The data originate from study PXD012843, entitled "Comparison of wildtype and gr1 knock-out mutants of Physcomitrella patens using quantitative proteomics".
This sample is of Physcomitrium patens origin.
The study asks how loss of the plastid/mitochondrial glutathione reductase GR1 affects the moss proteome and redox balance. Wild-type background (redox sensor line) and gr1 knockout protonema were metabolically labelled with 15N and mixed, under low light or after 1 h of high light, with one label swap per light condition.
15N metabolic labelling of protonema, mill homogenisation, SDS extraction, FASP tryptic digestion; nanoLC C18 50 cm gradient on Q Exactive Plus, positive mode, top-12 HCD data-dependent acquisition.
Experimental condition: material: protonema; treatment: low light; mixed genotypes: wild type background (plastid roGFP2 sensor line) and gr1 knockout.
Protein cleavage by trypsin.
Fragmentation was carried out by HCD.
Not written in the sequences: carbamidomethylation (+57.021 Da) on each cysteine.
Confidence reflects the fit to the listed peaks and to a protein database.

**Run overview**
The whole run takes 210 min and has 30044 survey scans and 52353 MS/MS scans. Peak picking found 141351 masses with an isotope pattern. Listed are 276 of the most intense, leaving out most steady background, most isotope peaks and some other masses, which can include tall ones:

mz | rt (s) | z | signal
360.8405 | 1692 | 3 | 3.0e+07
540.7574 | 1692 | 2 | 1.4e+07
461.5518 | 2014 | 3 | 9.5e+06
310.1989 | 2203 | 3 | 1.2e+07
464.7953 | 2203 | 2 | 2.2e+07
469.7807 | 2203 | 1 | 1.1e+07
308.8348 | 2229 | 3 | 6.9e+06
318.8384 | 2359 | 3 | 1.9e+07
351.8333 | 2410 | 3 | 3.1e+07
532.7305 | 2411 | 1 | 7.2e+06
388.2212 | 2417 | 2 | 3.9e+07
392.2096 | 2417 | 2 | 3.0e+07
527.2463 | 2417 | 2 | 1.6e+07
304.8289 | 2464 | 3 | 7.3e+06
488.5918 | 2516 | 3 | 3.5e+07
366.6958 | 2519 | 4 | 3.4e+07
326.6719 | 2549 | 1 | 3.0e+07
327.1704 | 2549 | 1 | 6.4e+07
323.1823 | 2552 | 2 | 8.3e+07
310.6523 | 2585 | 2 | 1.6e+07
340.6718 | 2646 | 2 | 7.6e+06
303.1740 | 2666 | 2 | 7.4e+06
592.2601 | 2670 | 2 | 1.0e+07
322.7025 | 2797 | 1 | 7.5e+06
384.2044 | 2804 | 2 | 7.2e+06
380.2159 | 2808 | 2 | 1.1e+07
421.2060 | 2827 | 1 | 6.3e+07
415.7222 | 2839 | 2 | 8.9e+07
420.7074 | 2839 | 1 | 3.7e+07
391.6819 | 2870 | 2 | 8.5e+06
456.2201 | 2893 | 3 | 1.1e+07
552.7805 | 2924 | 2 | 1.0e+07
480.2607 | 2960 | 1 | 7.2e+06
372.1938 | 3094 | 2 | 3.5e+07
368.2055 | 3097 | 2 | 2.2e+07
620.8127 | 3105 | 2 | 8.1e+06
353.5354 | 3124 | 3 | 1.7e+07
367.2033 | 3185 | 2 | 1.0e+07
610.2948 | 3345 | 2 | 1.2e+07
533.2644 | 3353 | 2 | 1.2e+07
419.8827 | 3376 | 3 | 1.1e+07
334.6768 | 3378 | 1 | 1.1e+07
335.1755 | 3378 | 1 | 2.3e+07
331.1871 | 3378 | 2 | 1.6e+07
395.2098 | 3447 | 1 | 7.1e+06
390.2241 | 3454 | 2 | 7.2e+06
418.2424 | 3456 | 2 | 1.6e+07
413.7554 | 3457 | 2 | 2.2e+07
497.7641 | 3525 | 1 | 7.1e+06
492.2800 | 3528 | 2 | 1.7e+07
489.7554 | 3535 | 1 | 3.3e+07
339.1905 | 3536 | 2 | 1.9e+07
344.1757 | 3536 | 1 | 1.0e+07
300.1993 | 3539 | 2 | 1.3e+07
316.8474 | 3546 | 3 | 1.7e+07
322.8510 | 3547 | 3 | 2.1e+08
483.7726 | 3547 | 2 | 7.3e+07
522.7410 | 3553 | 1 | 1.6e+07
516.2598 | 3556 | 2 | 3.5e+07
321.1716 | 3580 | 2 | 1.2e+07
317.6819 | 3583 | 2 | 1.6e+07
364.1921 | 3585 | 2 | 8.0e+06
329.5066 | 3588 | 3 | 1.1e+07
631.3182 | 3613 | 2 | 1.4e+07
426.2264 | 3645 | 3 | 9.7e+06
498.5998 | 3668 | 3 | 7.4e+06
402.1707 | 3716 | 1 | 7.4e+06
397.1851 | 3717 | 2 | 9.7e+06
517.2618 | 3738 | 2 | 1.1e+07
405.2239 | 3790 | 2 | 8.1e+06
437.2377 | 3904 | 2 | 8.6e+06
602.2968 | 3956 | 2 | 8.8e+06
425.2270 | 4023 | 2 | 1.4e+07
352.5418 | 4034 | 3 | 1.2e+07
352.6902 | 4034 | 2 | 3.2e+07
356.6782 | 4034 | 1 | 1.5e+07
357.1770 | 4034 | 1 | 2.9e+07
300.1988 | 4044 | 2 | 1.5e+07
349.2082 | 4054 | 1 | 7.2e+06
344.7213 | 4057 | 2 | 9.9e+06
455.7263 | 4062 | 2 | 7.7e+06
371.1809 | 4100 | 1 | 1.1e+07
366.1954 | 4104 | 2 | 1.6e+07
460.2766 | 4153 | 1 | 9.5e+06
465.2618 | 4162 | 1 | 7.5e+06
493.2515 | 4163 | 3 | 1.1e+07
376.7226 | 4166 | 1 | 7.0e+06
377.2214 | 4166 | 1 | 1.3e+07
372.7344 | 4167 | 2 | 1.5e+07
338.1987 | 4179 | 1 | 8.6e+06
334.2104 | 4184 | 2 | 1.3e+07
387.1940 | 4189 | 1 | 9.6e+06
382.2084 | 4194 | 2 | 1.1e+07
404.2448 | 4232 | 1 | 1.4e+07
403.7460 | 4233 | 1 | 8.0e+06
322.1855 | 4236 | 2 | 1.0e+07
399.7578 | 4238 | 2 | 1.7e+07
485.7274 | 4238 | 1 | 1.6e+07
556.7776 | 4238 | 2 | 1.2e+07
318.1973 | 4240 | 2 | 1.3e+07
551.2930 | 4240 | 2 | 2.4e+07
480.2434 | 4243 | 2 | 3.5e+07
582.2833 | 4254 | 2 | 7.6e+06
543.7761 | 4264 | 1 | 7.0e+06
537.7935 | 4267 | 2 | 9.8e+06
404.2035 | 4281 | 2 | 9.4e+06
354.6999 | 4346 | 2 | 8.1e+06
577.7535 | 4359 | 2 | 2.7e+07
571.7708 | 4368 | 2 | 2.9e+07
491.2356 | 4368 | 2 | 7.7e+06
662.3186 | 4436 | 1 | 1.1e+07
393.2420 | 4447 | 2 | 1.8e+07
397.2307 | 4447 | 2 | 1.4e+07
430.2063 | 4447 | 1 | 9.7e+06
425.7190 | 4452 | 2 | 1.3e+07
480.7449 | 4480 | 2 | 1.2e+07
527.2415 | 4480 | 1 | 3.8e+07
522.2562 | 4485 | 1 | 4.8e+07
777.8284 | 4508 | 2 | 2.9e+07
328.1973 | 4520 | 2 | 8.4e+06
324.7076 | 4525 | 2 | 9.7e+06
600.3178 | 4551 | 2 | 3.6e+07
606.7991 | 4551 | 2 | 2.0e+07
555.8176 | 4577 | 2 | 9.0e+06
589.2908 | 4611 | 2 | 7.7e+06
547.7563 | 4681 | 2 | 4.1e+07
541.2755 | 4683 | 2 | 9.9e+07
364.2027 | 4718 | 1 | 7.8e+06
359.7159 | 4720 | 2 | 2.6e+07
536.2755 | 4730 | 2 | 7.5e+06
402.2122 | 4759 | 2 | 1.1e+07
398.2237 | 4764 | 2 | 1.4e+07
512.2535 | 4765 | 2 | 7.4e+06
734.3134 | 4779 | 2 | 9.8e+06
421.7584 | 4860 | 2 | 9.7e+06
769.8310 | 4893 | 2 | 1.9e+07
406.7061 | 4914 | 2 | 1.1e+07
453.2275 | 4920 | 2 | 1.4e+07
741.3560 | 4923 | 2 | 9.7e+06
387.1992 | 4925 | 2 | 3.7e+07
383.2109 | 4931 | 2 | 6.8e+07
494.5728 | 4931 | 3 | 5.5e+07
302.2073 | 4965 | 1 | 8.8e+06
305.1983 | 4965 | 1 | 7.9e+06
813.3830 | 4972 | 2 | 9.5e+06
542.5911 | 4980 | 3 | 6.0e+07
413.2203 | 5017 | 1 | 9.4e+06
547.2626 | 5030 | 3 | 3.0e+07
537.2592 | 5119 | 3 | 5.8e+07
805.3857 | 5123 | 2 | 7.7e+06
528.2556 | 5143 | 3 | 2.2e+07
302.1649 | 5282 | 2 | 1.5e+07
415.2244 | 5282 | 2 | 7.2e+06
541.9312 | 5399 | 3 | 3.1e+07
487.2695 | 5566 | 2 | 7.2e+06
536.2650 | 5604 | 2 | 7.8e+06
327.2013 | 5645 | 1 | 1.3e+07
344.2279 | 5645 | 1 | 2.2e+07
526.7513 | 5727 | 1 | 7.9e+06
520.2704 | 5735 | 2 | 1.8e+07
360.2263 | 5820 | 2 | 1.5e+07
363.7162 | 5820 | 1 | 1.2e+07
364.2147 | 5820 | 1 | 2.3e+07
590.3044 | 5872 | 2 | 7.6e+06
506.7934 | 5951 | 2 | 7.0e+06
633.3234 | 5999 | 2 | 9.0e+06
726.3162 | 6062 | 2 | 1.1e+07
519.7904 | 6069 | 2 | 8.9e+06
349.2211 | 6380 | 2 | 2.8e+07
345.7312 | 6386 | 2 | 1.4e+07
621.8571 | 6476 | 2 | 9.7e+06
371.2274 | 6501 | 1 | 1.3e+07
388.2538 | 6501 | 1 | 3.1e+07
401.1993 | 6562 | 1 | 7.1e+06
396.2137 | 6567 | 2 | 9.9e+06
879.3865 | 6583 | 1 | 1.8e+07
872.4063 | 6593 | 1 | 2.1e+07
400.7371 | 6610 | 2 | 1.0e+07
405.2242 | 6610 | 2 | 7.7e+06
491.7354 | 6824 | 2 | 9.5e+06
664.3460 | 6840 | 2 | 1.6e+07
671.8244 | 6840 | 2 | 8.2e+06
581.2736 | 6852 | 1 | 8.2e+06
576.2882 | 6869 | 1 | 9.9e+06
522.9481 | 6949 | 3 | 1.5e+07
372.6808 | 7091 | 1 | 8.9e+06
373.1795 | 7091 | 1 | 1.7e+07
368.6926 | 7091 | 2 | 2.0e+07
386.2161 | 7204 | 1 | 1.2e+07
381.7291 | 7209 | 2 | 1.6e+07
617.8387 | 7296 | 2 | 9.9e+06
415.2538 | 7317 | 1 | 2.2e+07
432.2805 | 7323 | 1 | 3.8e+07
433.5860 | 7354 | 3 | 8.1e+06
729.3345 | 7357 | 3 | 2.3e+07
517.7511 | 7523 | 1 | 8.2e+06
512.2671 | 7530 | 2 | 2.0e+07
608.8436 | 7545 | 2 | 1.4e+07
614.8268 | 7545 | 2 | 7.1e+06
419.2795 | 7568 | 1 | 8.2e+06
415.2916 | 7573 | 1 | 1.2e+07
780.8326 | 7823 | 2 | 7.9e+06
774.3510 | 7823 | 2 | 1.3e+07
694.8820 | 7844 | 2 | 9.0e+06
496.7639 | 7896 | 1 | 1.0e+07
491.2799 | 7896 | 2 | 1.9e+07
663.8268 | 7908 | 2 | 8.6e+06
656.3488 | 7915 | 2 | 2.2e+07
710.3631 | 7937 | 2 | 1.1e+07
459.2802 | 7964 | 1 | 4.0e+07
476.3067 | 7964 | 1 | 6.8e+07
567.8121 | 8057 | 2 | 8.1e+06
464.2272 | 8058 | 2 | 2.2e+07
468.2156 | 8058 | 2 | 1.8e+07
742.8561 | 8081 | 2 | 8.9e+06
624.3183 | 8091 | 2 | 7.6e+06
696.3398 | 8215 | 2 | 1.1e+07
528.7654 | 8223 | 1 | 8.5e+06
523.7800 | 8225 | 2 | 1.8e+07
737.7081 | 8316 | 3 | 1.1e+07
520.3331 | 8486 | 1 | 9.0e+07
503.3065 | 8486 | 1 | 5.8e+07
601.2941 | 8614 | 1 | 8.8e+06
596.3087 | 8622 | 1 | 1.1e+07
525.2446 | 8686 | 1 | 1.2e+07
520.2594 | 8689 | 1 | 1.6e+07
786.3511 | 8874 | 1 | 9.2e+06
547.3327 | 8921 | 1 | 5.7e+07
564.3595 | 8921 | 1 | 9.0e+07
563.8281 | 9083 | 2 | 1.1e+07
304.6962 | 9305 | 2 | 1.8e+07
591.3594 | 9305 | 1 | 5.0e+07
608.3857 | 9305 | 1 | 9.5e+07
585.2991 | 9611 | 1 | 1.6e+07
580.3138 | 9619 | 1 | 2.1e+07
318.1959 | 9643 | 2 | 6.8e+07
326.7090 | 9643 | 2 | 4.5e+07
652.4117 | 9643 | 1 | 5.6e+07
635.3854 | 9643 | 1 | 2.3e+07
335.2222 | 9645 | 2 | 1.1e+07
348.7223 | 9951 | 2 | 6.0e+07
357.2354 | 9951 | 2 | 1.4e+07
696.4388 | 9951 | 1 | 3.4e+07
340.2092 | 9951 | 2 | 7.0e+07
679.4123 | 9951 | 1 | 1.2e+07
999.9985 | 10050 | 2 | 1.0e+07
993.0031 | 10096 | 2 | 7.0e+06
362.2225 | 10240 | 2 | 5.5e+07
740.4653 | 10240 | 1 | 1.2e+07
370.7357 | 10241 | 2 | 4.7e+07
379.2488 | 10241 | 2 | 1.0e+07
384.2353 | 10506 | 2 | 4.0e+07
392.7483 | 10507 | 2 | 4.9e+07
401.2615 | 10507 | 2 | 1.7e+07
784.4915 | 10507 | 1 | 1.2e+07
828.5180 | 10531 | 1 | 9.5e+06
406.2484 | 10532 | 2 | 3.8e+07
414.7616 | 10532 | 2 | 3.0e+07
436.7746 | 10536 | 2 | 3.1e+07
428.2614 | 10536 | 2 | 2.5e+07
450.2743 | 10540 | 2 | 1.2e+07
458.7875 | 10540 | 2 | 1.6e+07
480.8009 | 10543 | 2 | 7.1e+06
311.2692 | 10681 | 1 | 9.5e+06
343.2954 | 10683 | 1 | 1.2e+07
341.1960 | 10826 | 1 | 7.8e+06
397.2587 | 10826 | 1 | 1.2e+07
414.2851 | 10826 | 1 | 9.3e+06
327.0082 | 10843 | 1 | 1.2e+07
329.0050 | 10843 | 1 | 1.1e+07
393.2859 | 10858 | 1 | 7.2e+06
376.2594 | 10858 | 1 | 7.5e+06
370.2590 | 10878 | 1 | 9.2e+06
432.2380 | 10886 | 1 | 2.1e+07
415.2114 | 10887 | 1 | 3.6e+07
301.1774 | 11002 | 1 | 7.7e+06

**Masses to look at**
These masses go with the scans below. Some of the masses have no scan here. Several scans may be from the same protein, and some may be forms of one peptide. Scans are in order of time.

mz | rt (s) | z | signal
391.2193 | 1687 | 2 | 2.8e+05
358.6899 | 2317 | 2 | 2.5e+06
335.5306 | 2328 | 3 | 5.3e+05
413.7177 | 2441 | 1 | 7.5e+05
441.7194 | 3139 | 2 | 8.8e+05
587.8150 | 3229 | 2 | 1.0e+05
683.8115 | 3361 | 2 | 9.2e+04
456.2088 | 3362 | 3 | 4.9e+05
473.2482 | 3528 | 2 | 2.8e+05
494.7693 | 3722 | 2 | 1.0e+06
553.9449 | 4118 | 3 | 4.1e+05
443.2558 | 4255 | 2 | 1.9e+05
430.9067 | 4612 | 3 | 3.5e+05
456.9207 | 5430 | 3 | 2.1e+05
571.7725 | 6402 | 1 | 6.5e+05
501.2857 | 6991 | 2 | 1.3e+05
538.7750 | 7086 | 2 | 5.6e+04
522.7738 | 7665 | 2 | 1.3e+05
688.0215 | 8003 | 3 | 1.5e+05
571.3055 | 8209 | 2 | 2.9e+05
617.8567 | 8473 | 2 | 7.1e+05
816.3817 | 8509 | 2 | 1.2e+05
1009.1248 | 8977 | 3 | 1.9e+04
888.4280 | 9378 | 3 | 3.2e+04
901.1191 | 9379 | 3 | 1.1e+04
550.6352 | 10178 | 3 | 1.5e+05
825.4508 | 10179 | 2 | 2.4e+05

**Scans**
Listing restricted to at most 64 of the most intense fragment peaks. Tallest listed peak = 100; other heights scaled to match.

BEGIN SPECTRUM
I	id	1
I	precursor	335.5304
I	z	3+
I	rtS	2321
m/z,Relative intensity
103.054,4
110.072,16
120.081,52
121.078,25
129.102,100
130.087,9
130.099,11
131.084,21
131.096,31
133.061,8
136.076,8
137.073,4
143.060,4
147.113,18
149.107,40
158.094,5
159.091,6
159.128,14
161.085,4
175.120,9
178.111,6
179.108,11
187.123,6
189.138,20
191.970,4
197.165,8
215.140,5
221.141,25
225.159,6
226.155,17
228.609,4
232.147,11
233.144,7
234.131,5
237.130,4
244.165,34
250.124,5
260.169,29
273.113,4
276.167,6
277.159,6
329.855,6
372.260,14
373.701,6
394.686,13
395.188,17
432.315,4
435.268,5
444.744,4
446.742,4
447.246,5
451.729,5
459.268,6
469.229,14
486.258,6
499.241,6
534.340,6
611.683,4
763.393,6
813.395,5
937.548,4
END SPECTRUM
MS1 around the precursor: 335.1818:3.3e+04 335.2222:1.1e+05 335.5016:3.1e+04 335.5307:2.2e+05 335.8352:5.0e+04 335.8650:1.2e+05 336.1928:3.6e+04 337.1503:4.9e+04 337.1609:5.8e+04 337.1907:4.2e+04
Assigned peaks: 120.081: imm(F); 129.102: y1-H2O; 130.087: y1-NH3; 147.113: y1; 225.159: b2-NH3; 226.155: y2-H2O; 244.165: y2; 260.169: y4^2+; 329.855: p-NH3^3+; 372.260: y3; 469.229: b4-NH3; 486.258: b4; 763.393: y6
Call: KLEDFKPK
How sure: 0.99

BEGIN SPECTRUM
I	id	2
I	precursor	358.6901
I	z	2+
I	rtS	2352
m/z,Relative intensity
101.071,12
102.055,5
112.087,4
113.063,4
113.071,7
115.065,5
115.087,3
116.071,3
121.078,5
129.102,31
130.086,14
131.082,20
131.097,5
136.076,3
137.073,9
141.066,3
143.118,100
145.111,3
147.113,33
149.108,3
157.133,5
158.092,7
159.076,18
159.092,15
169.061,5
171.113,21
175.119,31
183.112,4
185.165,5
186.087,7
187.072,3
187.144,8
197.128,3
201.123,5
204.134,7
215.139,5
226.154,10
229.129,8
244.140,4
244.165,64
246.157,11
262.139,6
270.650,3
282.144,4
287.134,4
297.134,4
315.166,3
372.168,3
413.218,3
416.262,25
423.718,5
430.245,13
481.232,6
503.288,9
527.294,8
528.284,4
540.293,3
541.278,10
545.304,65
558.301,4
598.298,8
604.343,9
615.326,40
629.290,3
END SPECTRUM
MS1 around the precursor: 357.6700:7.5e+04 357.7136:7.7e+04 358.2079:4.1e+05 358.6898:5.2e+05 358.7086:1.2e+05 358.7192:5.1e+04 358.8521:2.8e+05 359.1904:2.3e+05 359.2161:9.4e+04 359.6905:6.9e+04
Assigned peaks: 101.071: imm(Q); 112.087: imm(R-NH3); 131.082: a2; 141.066: b2-H2O; 158.092: y1-NH3; 159.076: b2; 175.119: y1; 270.650: y5-H2O^2+; 287.134: b3; 413.218: y4-NH3; 430.245: y4; 540.293: y5-H2O; 541.278: y5-NH3; 558.301: y5; 598.298: y6-NH3; 615.326: y6
Call: TGQGPTR
How sure: 0.70

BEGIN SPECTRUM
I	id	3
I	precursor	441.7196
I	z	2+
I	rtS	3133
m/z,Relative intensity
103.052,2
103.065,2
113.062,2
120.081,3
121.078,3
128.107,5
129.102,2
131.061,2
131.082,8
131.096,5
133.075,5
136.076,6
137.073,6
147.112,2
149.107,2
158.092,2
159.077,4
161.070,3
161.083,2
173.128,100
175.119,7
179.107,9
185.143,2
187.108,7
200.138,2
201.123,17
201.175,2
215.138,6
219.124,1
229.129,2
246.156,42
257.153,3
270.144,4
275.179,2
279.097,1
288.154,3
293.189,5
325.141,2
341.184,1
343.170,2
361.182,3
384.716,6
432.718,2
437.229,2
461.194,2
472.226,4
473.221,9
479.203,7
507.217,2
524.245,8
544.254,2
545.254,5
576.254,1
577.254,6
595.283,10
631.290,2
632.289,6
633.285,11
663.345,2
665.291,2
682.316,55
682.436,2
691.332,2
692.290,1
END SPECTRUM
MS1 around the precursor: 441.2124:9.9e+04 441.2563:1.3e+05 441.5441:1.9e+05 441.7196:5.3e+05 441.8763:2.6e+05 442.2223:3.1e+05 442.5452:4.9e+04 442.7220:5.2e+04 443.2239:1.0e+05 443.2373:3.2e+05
Assigned peaks: 131.082: int SA-CO; 136.076: imm(Y); 158.092: y1-NH3; 159.077: int SA; 173.128: a2; 175.119: y1; 201.123: b2; 229.129: y2-NH3; 246.156: y2; 270.144: b3-H2O; 279.097: int YD; 288.154: b3; 341.184: b4-H2O; 343.170: y3-H2O; 361.182: y3; 432.718: p-H2O^2+; 507.217: y4-NH3; 524.245: y4; 595.283: y5; 665.291: y6-NH3; 682.316: y6
Call: SLSAYDAR
How sure: 0.99

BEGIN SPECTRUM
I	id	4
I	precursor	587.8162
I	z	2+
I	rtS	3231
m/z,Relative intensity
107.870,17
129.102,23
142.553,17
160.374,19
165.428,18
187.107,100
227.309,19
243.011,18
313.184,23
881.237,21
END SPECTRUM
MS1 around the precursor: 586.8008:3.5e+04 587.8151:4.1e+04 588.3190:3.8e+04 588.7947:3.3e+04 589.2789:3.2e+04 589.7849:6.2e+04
Assigned peaks: -
Call: no reliable match

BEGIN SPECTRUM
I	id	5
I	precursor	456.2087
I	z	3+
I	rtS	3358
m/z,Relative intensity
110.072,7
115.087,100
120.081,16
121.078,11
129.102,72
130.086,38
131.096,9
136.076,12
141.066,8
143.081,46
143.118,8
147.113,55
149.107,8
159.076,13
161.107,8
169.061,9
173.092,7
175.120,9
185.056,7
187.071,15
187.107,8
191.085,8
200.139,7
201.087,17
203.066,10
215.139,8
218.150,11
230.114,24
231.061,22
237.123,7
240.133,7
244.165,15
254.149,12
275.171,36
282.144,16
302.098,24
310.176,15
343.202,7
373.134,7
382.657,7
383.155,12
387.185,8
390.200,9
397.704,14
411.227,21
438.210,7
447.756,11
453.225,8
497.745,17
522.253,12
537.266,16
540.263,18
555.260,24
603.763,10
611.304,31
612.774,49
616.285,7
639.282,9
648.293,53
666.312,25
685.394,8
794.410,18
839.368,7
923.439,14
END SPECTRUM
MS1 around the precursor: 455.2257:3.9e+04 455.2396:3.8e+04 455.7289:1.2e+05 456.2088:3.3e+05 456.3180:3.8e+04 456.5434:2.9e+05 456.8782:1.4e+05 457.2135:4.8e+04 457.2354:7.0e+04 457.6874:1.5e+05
Assigned peaks: 115.087: a2; 120.081: imm(F); 129.102: y1-H2O; 130.086: y1-NH3; 143.081: b2; 147.113: y1; 159.076: int AD-CO; 173.092: int AE-CO; 187.071: int AD; 200.139: y2-H2O; 201.087: int AE; 203.066: int DD-CO; 218.150: y2; 230.114: a3; 231.061: int DD; 275.171: y3; 302.098: int ADD; 373.134: b4; 387.185: int EKE; 390.200: y4; 397.704: y7^2+; 453.225: y8-H2O^2+; 497.745: y9^2+; 537.266: y5; 555.260: y10^2+; 603.763: y11-H2O^2+; 612.774: y11^2+; 639.282: y12-H2O^2+; 648.293: y12^2+; 666.312: y6; 794.410: y7; 923.439: y8
Call: AADDAEKEFDGAK
How sure: 0.99

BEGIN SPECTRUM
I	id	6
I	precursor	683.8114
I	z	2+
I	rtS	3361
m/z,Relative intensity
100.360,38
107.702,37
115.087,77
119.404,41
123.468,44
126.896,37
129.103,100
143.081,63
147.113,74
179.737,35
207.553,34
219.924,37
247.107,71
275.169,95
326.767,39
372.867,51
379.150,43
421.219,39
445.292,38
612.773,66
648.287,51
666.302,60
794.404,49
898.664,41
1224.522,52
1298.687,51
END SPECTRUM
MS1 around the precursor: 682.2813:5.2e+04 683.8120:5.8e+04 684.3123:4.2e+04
The same neutral mass as scan 5, in a different charge state and at about the same time. Recurring here: that scan's b2, y1, y3, y6, y7, y11^2+ and y12^2+.
Assigned peaks: 115.087: a2; 129.103: y1-H2O; 143.081: b2; 147.113: y1; 275.169: y3; 612.773: y11^2+; 648.287: y12^2+; 666.302: y6; 794.404: y7; 1224.522: y11
Call: AADDAEKEFDGAK
How sure: 0.99

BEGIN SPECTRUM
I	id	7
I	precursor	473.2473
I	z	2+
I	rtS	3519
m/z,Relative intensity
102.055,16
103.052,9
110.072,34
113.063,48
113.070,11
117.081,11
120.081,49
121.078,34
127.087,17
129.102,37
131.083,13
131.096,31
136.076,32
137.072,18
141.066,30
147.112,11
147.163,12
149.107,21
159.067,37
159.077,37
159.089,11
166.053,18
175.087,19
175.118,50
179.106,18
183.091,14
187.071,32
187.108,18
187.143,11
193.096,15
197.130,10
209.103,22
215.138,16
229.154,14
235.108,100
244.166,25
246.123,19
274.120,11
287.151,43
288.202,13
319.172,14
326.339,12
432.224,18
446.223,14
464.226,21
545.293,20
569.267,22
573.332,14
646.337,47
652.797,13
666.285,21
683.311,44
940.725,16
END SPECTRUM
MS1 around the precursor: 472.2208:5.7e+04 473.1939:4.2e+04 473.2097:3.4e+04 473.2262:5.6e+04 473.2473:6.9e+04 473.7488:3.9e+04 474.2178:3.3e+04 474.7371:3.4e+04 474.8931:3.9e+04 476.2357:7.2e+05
Assigned peaks: 102.055: imm(E); 129.102: y1-H2O; 147.112: y1; 159.077: a2; 187.071: b2; 244.166: y2; 446.223: y4; 545.293: y5; 646.337: y6
Call: GELTVDSPK
How sure: 0.90

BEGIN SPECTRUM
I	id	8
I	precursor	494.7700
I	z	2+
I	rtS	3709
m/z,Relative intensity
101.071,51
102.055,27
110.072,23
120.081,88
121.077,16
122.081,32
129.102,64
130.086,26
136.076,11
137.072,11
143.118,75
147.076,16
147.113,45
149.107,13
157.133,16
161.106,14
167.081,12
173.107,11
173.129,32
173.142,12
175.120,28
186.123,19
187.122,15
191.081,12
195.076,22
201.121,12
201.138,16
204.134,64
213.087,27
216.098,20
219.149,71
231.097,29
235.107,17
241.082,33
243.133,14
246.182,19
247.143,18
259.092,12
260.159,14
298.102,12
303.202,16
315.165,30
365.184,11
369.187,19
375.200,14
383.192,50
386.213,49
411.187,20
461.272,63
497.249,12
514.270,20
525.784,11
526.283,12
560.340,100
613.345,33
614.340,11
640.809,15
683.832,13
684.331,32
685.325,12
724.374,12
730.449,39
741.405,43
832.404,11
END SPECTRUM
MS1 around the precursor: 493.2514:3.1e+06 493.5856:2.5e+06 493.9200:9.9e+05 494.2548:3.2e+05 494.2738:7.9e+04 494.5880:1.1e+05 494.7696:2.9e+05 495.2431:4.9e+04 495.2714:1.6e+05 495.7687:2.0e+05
Assigned peaks: 101.071: imm(Q); 102.055: a1; 129.102: y1-H2O; 130.086: y1-NH3; 147.113: y1; 231.097: a2; 241.082: b2-H2O; 246.182: y2; 259.092: b2; 298.102: b3-H2O; 315.165: int VSQ; 411.187: b4-H2O; 461.272: y4; 560.340: y5; 730.449: y7
Call: EEGIVSQVK
How sure: 0.99

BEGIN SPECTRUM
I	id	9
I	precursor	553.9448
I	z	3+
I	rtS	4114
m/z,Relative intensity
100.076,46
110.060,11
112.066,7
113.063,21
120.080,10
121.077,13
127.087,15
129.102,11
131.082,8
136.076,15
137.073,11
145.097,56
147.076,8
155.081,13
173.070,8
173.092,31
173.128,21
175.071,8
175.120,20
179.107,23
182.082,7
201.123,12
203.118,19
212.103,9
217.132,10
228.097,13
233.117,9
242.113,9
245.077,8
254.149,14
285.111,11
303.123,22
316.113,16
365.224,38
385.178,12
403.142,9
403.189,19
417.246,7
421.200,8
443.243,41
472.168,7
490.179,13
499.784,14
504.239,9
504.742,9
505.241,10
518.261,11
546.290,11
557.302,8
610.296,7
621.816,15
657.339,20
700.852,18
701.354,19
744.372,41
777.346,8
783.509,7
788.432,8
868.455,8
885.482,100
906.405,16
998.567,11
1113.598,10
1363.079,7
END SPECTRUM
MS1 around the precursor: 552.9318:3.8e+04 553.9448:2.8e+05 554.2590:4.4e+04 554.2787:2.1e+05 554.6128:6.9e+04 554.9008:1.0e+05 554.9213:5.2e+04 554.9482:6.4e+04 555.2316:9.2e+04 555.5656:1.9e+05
Assigned peaks: 145.097: a2; 147.076: int SS-CO; 155.081: b2-H2O; 173.092: b2; 175.071: int SS; 175.120: y1; 212.103: int PN; 242.113: b3-H2O; 245.077: int ED; 316.113: int AED; 417.246: y3; 443.243: y7^2+; 499.784: y8^2+; 546.290: y4; 557.302: y9^2+; 621.816: y10^2+; 657.339: y11^2+; 700.852: y12^2+; 701.354: y12^2+ isotope; 744.372: y13^2+; 788.432: y6; 868.455: y7-NH3; 885.482: y7; 998.567: y8; 1113.598: y9
Call: ATSSAEDIPNKELER
How sure: 0.99

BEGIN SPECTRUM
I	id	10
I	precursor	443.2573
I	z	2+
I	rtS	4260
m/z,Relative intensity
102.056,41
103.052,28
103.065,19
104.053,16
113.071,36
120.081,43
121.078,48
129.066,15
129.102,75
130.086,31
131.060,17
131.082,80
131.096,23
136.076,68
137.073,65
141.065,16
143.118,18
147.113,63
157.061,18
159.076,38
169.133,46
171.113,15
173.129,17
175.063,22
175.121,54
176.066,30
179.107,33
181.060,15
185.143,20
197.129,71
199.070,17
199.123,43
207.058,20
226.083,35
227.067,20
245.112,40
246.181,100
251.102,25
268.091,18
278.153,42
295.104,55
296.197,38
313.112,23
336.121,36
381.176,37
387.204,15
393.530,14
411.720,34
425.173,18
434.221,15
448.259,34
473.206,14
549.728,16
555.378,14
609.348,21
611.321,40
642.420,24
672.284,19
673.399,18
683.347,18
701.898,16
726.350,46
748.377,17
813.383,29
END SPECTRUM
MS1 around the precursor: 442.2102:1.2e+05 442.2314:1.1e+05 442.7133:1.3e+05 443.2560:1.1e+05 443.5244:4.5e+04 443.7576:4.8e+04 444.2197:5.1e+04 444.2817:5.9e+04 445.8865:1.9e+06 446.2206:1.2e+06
Assigned peaks: -
Call: unassigned

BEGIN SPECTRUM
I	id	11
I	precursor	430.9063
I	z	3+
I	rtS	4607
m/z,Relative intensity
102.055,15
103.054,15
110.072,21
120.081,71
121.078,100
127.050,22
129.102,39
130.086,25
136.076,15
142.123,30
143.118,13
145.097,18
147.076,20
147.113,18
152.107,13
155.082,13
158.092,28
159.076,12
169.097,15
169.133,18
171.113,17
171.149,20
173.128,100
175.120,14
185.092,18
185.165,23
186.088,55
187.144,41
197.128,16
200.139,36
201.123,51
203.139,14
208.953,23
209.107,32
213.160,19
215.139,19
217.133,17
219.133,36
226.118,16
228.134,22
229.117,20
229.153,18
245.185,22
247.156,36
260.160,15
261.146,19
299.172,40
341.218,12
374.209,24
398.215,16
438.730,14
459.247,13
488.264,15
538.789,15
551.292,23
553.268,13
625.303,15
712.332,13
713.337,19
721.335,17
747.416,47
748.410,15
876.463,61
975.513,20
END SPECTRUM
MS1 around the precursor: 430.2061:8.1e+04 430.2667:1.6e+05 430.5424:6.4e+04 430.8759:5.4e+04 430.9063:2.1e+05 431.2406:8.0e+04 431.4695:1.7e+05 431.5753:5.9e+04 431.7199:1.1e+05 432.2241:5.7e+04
Assigned peaks: 102.055: imm(E); 120.081: imm(F); 129.102: y1-H2O; 130.086: y1-NH3; 147.113: y1; 187.144: a2; 197.128: b2-H2O; 200.139: y2-H2O; 201.123: y2-NH3; 215.139: b2; 374.209: y6^2+; 438.730: y7^2+; 488.264: y8^2+; 538.789: y9^2+; 747.416: y6; 876.463: y7; 975.513: y8
Call: LTTVEFERPAK
How sure: 0.99

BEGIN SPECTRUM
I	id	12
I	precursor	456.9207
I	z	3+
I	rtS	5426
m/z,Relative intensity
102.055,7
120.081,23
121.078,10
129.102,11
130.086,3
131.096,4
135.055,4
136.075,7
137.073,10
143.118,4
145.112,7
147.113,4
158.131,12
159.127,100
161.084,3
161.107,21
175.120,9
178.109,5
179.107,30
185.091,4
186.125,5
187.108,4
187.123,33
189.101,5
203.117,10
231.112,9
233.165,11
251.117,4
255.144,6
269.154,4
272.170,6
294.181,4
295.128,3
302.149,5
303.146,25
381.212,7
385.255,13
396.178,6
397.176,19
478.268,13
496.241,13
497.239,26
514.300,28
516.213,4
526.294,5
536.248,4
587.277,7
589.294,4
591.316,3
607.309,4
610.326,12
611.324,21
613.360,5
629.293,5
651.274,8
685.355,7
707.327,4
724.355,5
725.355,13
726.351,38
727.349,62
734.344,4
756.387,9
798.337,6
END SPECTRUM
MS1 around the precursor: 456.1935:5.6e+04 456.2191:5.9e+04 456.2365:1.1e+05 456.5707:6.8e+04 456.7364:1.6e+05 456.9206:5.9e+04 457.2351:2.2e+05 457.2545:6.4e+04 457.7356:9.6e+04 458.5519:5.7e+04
Assigned peaks: 102.055: imm(E); 175.120: y1; 255.144: y2-NH3; 272.170: y2; 385.255: y3; 514.300: y4; 613.360: y5; 685.355: b7; 756.387: b8
Call: KLEAAGDAVELPR
How sure: 0.90

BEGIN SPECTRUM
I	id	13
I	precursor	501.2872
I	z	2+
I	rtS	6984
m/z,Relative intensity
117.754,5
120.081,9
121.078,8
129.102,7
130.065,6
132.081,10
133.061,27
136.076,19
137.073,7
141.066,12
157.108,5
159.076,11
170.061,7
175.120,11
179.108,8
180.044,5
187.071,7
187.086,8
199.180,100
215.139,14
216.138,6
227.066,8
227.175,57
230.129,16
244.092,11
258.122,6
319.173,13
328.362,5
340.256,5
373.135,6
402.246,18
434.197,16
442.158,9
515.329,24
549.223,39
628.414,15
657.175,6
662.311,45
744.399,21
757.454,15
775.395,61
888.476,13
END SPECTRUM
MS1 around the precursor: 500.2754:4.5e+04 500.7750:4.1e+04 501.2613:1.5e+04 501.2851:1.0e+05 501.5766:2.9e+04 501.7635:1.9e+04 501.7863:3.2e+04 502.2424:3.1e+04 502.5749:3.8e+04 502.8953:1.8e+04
Assigned peaks: 157.108: y1-H2O; 175.120: y1; 199.180: a2; 227.175: b2; 319.173: y3; 340.256: b3; 434.197: y4; 549.223: y5; 662.311: y6; 775.395: y7; 888.476: y8
Call: LLIIDDSGR
How sure: 0.99

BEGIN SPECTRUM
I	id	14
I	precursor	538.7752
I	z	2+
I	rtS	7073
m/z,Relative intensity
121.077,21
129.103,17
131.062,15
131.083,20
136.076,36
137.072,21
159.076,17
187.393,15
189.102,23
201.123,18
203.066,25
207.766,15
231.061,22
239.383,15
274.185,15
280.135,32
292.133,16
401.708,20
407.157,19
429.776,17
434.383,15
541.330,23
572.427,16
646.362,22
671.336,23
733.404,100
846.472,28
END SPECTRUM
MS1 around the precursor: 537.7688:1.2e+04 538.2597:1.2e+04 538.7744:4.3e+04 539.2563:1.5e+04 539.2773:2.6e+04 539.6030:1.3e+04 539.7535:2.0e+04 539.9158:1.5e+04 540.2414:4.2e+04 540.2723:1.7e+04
Assigned peaks: 203.066: a2; 231.061: b2; 274.185: y2; 646.362: y5; 733.404: y6; 846.472: y7
Call: DDISCIVVR
How sure: 0.99

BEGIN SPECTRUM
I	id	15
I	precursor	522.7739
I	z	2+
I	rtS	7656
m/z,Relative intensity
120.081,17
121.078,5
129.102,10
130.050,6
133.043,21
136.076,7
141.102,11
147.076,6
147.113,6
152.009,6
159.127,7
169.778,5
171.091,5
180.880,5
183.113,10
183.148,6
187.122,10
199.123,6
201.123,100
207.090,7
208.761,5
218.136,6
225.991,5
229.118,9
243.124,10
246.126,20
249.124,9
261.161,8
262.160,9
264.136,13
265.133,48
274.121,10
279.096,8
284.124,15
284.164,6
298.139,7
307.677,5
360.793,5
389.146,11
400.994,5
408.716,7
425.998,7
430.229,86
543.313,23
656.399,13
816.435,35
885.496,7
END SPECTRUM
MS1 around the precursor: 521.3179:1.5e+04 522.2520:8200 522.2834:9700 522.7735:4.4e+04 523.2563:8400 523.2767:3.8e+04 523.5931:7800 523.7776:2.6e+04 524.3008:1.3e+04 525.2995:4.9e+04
Assigned peaks: 129.102: y1-H2O; 133.043: imm(C(cam)); 147.113: y1; 201.123: a2; 229.118: b2; 246.126: int IC-CO; 274.121: int IC; 284.124: int PGE; 389.146: b3; 408.716: y7^2+; 430.229: y4; 543.313: y5; 656.399: y6; 816.435: y7
Call: DICLLPGEK
How sure: 0.99

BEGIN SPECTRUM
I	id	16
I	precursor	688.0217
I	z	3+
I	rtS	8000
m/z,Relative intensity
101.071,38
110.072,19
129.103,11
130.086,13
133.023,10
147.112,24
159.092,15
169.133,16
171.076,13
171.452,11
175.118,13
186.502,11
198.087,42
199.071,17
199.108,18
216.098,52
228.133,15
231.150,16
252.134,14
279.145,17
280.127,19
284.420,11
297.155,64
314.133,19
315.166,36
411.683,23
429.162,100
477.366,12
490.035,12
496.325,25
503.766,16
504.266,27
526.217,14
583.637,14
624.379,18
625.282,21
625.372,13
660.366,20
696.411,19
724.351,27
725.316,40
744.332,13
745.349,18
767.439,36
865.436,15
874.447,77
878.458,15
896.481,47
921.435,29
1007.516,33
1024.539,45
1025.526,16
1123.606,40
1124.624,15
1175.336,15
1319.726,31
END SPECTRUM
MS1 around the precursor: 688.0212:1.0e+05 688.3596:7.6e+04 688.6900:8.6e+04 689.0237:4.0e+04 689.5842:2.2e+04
Assigned peaks: 101.071: a1; 110.072: imm(H); 129.103: y1-H2O; 130.086: y1-NH3; 147.112: y1; 198.087: b2-H2O; 199.071: b2-NH3; 199.108: int PT; 216.098: b2; 228.133: int VQ; 297.155: b3-H2O; 314.133: int PTD; 315.166: b3; 429.162: int PTDD; 496.325: y4; 503.766: y9-H2O^2+; 504.266: y9-NH3^2+; 526.217: int PTDDP; 625.282: int PTDDPV; 625.372: y5; 660.366: y12^2+; 696.411: y6; 725.316: b7-H2O; 767.439: y7; 865.436: y16-H2O^2+; 874.447: y16^2+; 878.458: y8-H2O; 896.481: y8; 921.435: b9-H2O; 1007.516: y9-NH3; 1024.539: y9; 1123.606: y10; 1319.726: y12
Call: QSVPTDDPVVQEAAEHVIK
How sure: 0.99

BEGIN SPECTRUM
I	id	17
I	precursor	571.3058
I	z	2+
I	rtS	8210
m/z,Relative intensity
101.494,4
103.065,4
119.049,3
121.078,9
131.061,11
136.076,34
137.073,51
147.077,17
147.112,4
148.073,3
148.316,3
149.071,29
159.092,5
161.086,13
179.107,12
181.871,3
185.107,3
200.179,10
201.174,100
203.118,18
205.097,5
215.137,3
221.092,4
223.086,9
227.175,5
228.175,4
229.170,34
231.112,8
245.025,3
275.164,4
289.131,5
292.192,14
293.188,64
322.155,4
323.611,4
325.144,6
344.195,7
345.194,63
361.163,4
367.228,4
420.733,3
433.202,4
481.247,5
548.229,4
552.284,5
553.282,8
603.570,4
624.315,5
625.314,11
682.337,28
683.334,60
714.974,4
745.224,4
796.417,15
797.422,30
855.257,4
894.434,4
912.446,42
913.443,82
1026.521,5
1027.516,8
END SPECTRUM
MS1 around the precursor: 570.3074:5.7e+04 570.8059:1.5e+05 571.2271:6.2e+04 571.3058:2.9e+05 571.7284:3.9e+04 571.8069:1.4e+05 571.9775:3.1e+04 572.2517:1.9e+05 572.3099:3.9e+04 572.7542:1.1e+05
Assigned peaks: -
Call: no peptide assigned

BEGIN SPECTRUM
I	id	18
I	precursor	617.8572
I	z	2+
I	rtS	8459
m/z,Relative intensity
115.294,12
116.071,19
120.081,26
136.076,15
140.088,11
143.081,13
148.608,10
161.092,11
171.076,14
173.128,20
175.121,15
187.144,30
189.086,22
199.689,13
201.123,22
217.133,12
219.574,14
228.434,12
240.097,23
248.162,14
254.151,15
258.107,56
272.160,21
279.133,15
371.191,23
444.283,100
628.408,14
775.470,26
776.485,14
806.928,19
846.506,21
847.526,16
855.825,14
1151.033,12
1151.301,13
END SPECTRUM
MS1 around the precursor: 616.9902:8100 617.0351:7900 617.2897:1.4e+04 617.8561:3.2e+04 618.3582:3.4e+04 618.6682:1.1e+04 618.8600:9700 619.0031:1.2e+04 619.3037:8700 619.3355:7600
Assigned peaks: 120.081: imm(F); 161.092: a2; 171.076: b2-H2O; 173.128: int SL-CO; 189.086: b2; 201.123: int SL; 248.162: y2; 254.151: int SLA-H2O; 258.107: b3-H2O; 272.160: int SLA; 371.191: b4-H2O; 444.283: y4; 628.408: y6; 775.470: y7; 846.506: y8
Call: STSLAFAIPVTK
How sure: 0.99

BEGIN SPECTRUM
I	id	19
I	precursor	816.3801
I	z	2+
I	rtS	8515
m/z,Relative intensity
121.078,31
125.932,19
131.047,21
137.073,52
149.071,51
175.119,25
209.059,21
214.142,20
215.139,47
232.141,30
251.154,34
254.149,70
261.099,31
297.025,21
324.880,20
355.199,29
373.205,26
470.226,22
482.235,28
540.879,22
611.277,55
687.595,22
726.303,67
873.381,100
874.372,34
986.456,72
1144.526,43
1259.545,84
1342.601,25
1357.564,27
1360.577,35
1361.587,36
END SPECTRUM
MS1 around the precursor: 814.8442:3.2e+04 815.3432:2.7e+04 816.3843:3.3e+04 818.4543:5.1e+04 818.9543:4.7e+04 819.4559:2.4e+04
Assigned peaks: 175.119: y1; 215.139: int TL; 232.141: y2; 254.149: b3-H2O; 355.199: b4-H2O; 373.205: b4; 470.226: b5-H2O; 482.235: y4; 611.277: y5; 726.303: y6; 873.381: y7; 986.456: y8; 1144.526: y10; 1259.545: y11; 1342.601: y12-H2O; 1360.577: y12; 1361.587: y12 isotope
Call: GTLTDGTLFDESYGR
How sure: 0.99

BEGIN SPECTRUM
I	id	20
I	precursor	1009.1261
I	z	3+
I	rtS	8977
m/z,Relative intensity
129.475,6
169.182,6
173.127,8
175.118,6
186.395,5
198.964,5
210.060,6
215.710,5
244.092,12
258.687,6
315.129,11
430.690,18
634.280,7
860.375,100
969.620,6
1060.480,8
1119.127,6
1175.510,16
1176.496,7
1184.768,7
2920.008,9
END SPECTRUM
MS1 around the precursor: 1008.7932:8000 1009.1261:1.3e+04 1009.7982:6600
Assigned peaks: 173.127: a2; 175.118: y1; 244.092: int QD; 315.129: int QDA; 430.690: y7^2+; 634.280: y5; 860.375: y7; 1060.480: y9; 1175.510: y10
Call: TVGMEGSGAQYQNVQDAIDSIPESNEER picked at isotope +1
How sure: 0.55

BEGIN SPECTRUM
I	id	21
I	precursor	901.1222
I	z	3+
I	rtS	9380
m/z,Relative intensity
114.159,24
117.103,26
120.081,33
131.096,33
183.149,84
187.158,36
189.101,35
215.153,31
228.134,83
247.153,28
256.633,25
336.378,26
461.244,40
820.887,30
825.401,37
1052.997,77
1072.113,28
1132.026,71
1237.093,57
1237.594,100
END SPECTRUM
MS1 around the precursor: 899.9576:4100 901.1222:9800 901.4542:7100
Assigned peaks: 120.081: imm(F); 228.134: b2; 1052.997: y18^2+; 1132.026: y20^2+; 1237.093: y22^2+; 1237.594: y22^2+ isotope
Call: VQPISAPQLSLDEIRDCTDNFGPK picked at isotope +1
How sure: 0.60

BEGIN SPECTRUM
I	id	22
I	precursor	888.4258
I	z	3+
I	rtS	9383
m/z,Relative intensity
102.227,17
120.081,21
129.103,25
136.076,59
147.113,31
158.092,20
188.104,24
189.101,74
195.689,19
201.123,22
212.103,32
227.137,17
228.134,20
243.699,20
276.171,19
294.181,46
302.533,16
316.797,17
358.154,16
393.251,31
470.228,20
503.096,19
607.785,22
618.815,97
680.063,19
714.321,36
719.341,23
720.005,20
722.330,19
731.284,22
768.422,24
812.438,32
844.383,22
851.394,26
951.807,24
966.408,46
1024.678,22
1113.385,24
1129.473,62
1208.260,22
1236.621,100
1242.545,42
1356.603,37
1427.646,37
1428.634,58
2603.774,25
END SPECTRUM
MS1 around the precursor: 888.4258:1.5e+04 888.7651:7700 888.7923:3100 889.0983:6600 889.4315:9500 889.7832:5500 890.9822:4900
Assigned peaks: 120.081: imm(F); 129.103: y1-H2O; 136.076: imm(Y); 147.113: y1; 201.123: a2; 212.103: int PN; 228.134: int LN; 276.171: y2-H2O; 294.181: y2; 358.154: b3; 393.251: y3; 618.815: y10^2+; 714.321: b12^2+; 768.422: y6; 851.394: b7; 966.408: b8; 1129.473: b9; 1236.621: y10; 1242.545: b10; 1356.603: b11; 1427.646: b12
Call: VEELNHEDYLNAPNEQFDIVFK
How sure: 0.99

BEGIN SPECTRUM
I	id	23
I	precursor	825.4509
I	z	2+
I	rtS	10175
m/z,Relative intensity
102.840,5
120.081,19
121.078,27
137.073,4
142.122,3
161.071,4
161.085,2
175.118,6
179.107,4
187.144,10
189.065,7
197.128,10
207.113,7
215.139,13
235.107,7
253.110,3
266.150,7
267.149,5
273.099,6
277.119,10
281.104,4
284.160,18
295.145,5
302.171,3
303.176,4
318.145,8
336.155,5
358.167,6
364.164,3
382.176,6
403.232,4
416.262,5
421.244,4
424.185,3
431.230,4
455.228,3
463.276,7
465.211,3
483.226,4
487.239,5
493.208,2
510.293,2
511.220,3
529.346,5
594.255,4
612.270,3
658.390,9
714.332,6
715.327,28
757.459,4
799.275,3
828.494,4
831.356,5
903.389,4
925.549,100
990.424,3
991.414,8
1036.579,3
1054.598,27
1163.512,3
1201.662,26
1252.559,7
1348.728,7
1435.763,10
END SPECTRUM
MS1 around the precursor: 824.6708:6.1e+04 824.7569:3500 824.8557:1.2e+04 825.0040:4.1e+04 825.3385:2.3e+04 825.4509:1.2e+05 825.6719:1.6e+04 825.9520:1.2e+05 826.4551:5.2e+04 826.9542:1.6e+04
Assigned peaks: 120.081: imm(F); 175.118: y1; 187.144: a2; 197.128: b2-H2O; 207.113: int SF-CO; 215.139: b2; 235.107: int SF; 267.149: int FF-CO; 277.119: int FE; 284.160: b3-H2O; 295.145: int FF; 302.171: b3; 303.176: y2; 318.145: int TSF-H2O; 336.155: int TSF; 364.164: int SFF-H2O; 382.176: int SFF; 416.262: y3; 424.185: int FFE; 431.230: b4-H2O; 463.276: y8^2+; 483.226: int TSFF; 510.293: int PAVEI; 511.220: int SFFE; 529.346: y4; 658.390: y5; 757.459: y6; 828.494: y7; 925.549: y8; 1036.579: y9-H2O; 1054.598: y9; 1201.662: y10; 1348.728: y11; 1435.763: y12
Call: ITSFFEPAVEIIQR
How sure: 0.99

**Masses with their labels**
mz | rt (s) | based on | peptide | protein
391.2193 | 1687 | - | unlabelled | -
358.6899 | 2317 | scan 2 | TGQGPTR (uncertain) | Protein kinase domain-containing protein (A9SKC1), if the peptide is right
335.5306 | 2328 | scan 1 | KLEDFKPK | Cysteine proteinase inhibitor (A0A2K1JEF1)
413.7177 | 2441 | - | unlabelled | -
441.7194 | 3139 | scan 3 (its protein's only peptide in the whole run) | SLSAYDAR | Uncharacterized protein (A9RP59) (rests on one peptide)
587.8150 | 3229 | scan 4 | unlabelled | -
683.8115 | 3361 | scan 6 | AADDAEKEFDGAK | Uncharacterized protein (A0A2K1J055)
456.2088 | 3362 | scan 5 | AADDAEKEFDGAK | Uncharacterized protein (A0A2K1J055)
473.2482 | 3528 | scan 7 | GELTVDSPK | a variant or close relative of Uncharacterized protein (A0A2K1JN23)
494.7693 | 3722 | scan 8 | EEGIVSQVK | Cysteine protease (A0A2K1K255)
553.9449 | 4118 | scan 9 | ATSSAEDIPNKELER | Uncharacterized protein (A0A2K1J055)
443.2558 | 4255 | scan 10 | unlabelled | -
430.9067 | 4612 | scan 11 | LTTVEFERPAK | Uncharacterized protein (A0A2K1JN23)
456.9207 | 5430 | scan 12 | KLEAAGDAVELPR | Plastid lipid-associated protein/fibrillin conserved domain-containing protein (A0A2K1JV15)
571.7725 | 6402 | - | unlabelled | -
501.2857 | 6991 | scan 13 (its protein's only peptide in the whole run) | LLIIDDSGR | Strictosidine synthase conserved region domain-containing protein (A0A2K1JUG4) (rests on one peptide)
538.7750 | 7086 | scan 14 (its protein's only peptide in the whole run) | DDISCIVVR | protein-serine/threonine phosphatase (A0A7I4EGX0) (rests on one peptide)
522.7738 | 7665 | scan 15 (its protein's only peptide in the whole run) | DICLLPGEK | Uncharacterized protein (A9RVT8) (rests on one peptide)
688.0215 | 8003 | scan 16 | QSVPTDDPVVQEAAEHVIK | Cysteine proteinase inhibitor (A0A2K1JEF1)
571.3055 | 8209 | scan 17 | unlabelled | -
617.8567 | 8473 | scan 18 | STSLAFAIPVTK | LrgB-like protein (A9SZW4)
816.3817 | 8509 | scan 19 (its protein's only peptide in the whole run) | GTLTDGTLFDESYGR | peptidylprolyl isomerase (A0A2K1JDW6) (rests on one peptide)
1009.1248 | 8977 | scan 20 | TVGMEGSGAQYQNVQDAIDSIPESNEER picked at isotope +1 (uncertain) | Pectinesterase (A0A2K1KJF2), if the peptide is right
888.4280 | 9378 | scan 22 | VEELNHEDYLNAPNEQFDIVFK | Plastocyanin (A9RDX6)
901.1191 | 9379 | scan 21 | VQPISAPQLSLDEIRDCTDNFGPK picked at isotope +1 (uncertain) | Protein kinase domain-containing protein (A9SKC1), if the peptide is right
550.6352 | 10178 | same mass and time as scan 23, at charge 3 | ITSFFEPAVEIIQR | LrgB-like protein (A9SZW4)
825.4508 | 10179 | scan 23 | ITSFFEPAVEIIQR | LrgB-like protein (A9SZW4)

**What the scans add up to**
- Scans 1 and 16: 2 peptides of Cysteine proteinase inhibitor (LOC112292851, A0A2K1JEF1). These scans cover residues 86-93 and 125-143 of its 209 residues.
- Scans 5, 6 and 9: 2 peptides of Uncharacterized protein (LOC112295030, A0A2K1J055). These scans cover residues 94-106 and 145-159 of its 348 residues.
- Scans 7 and 11: 2 peptides of Uncharacterized protein (PHYPA_017777, A0A2K1JN23) or of its close relatives.
- Scans 18 and 23: 2 peptides of LrgB-like protein (LOC112281262, A9SZW4). These scans cover residues 171-184 and 425-436 of its 529 residues.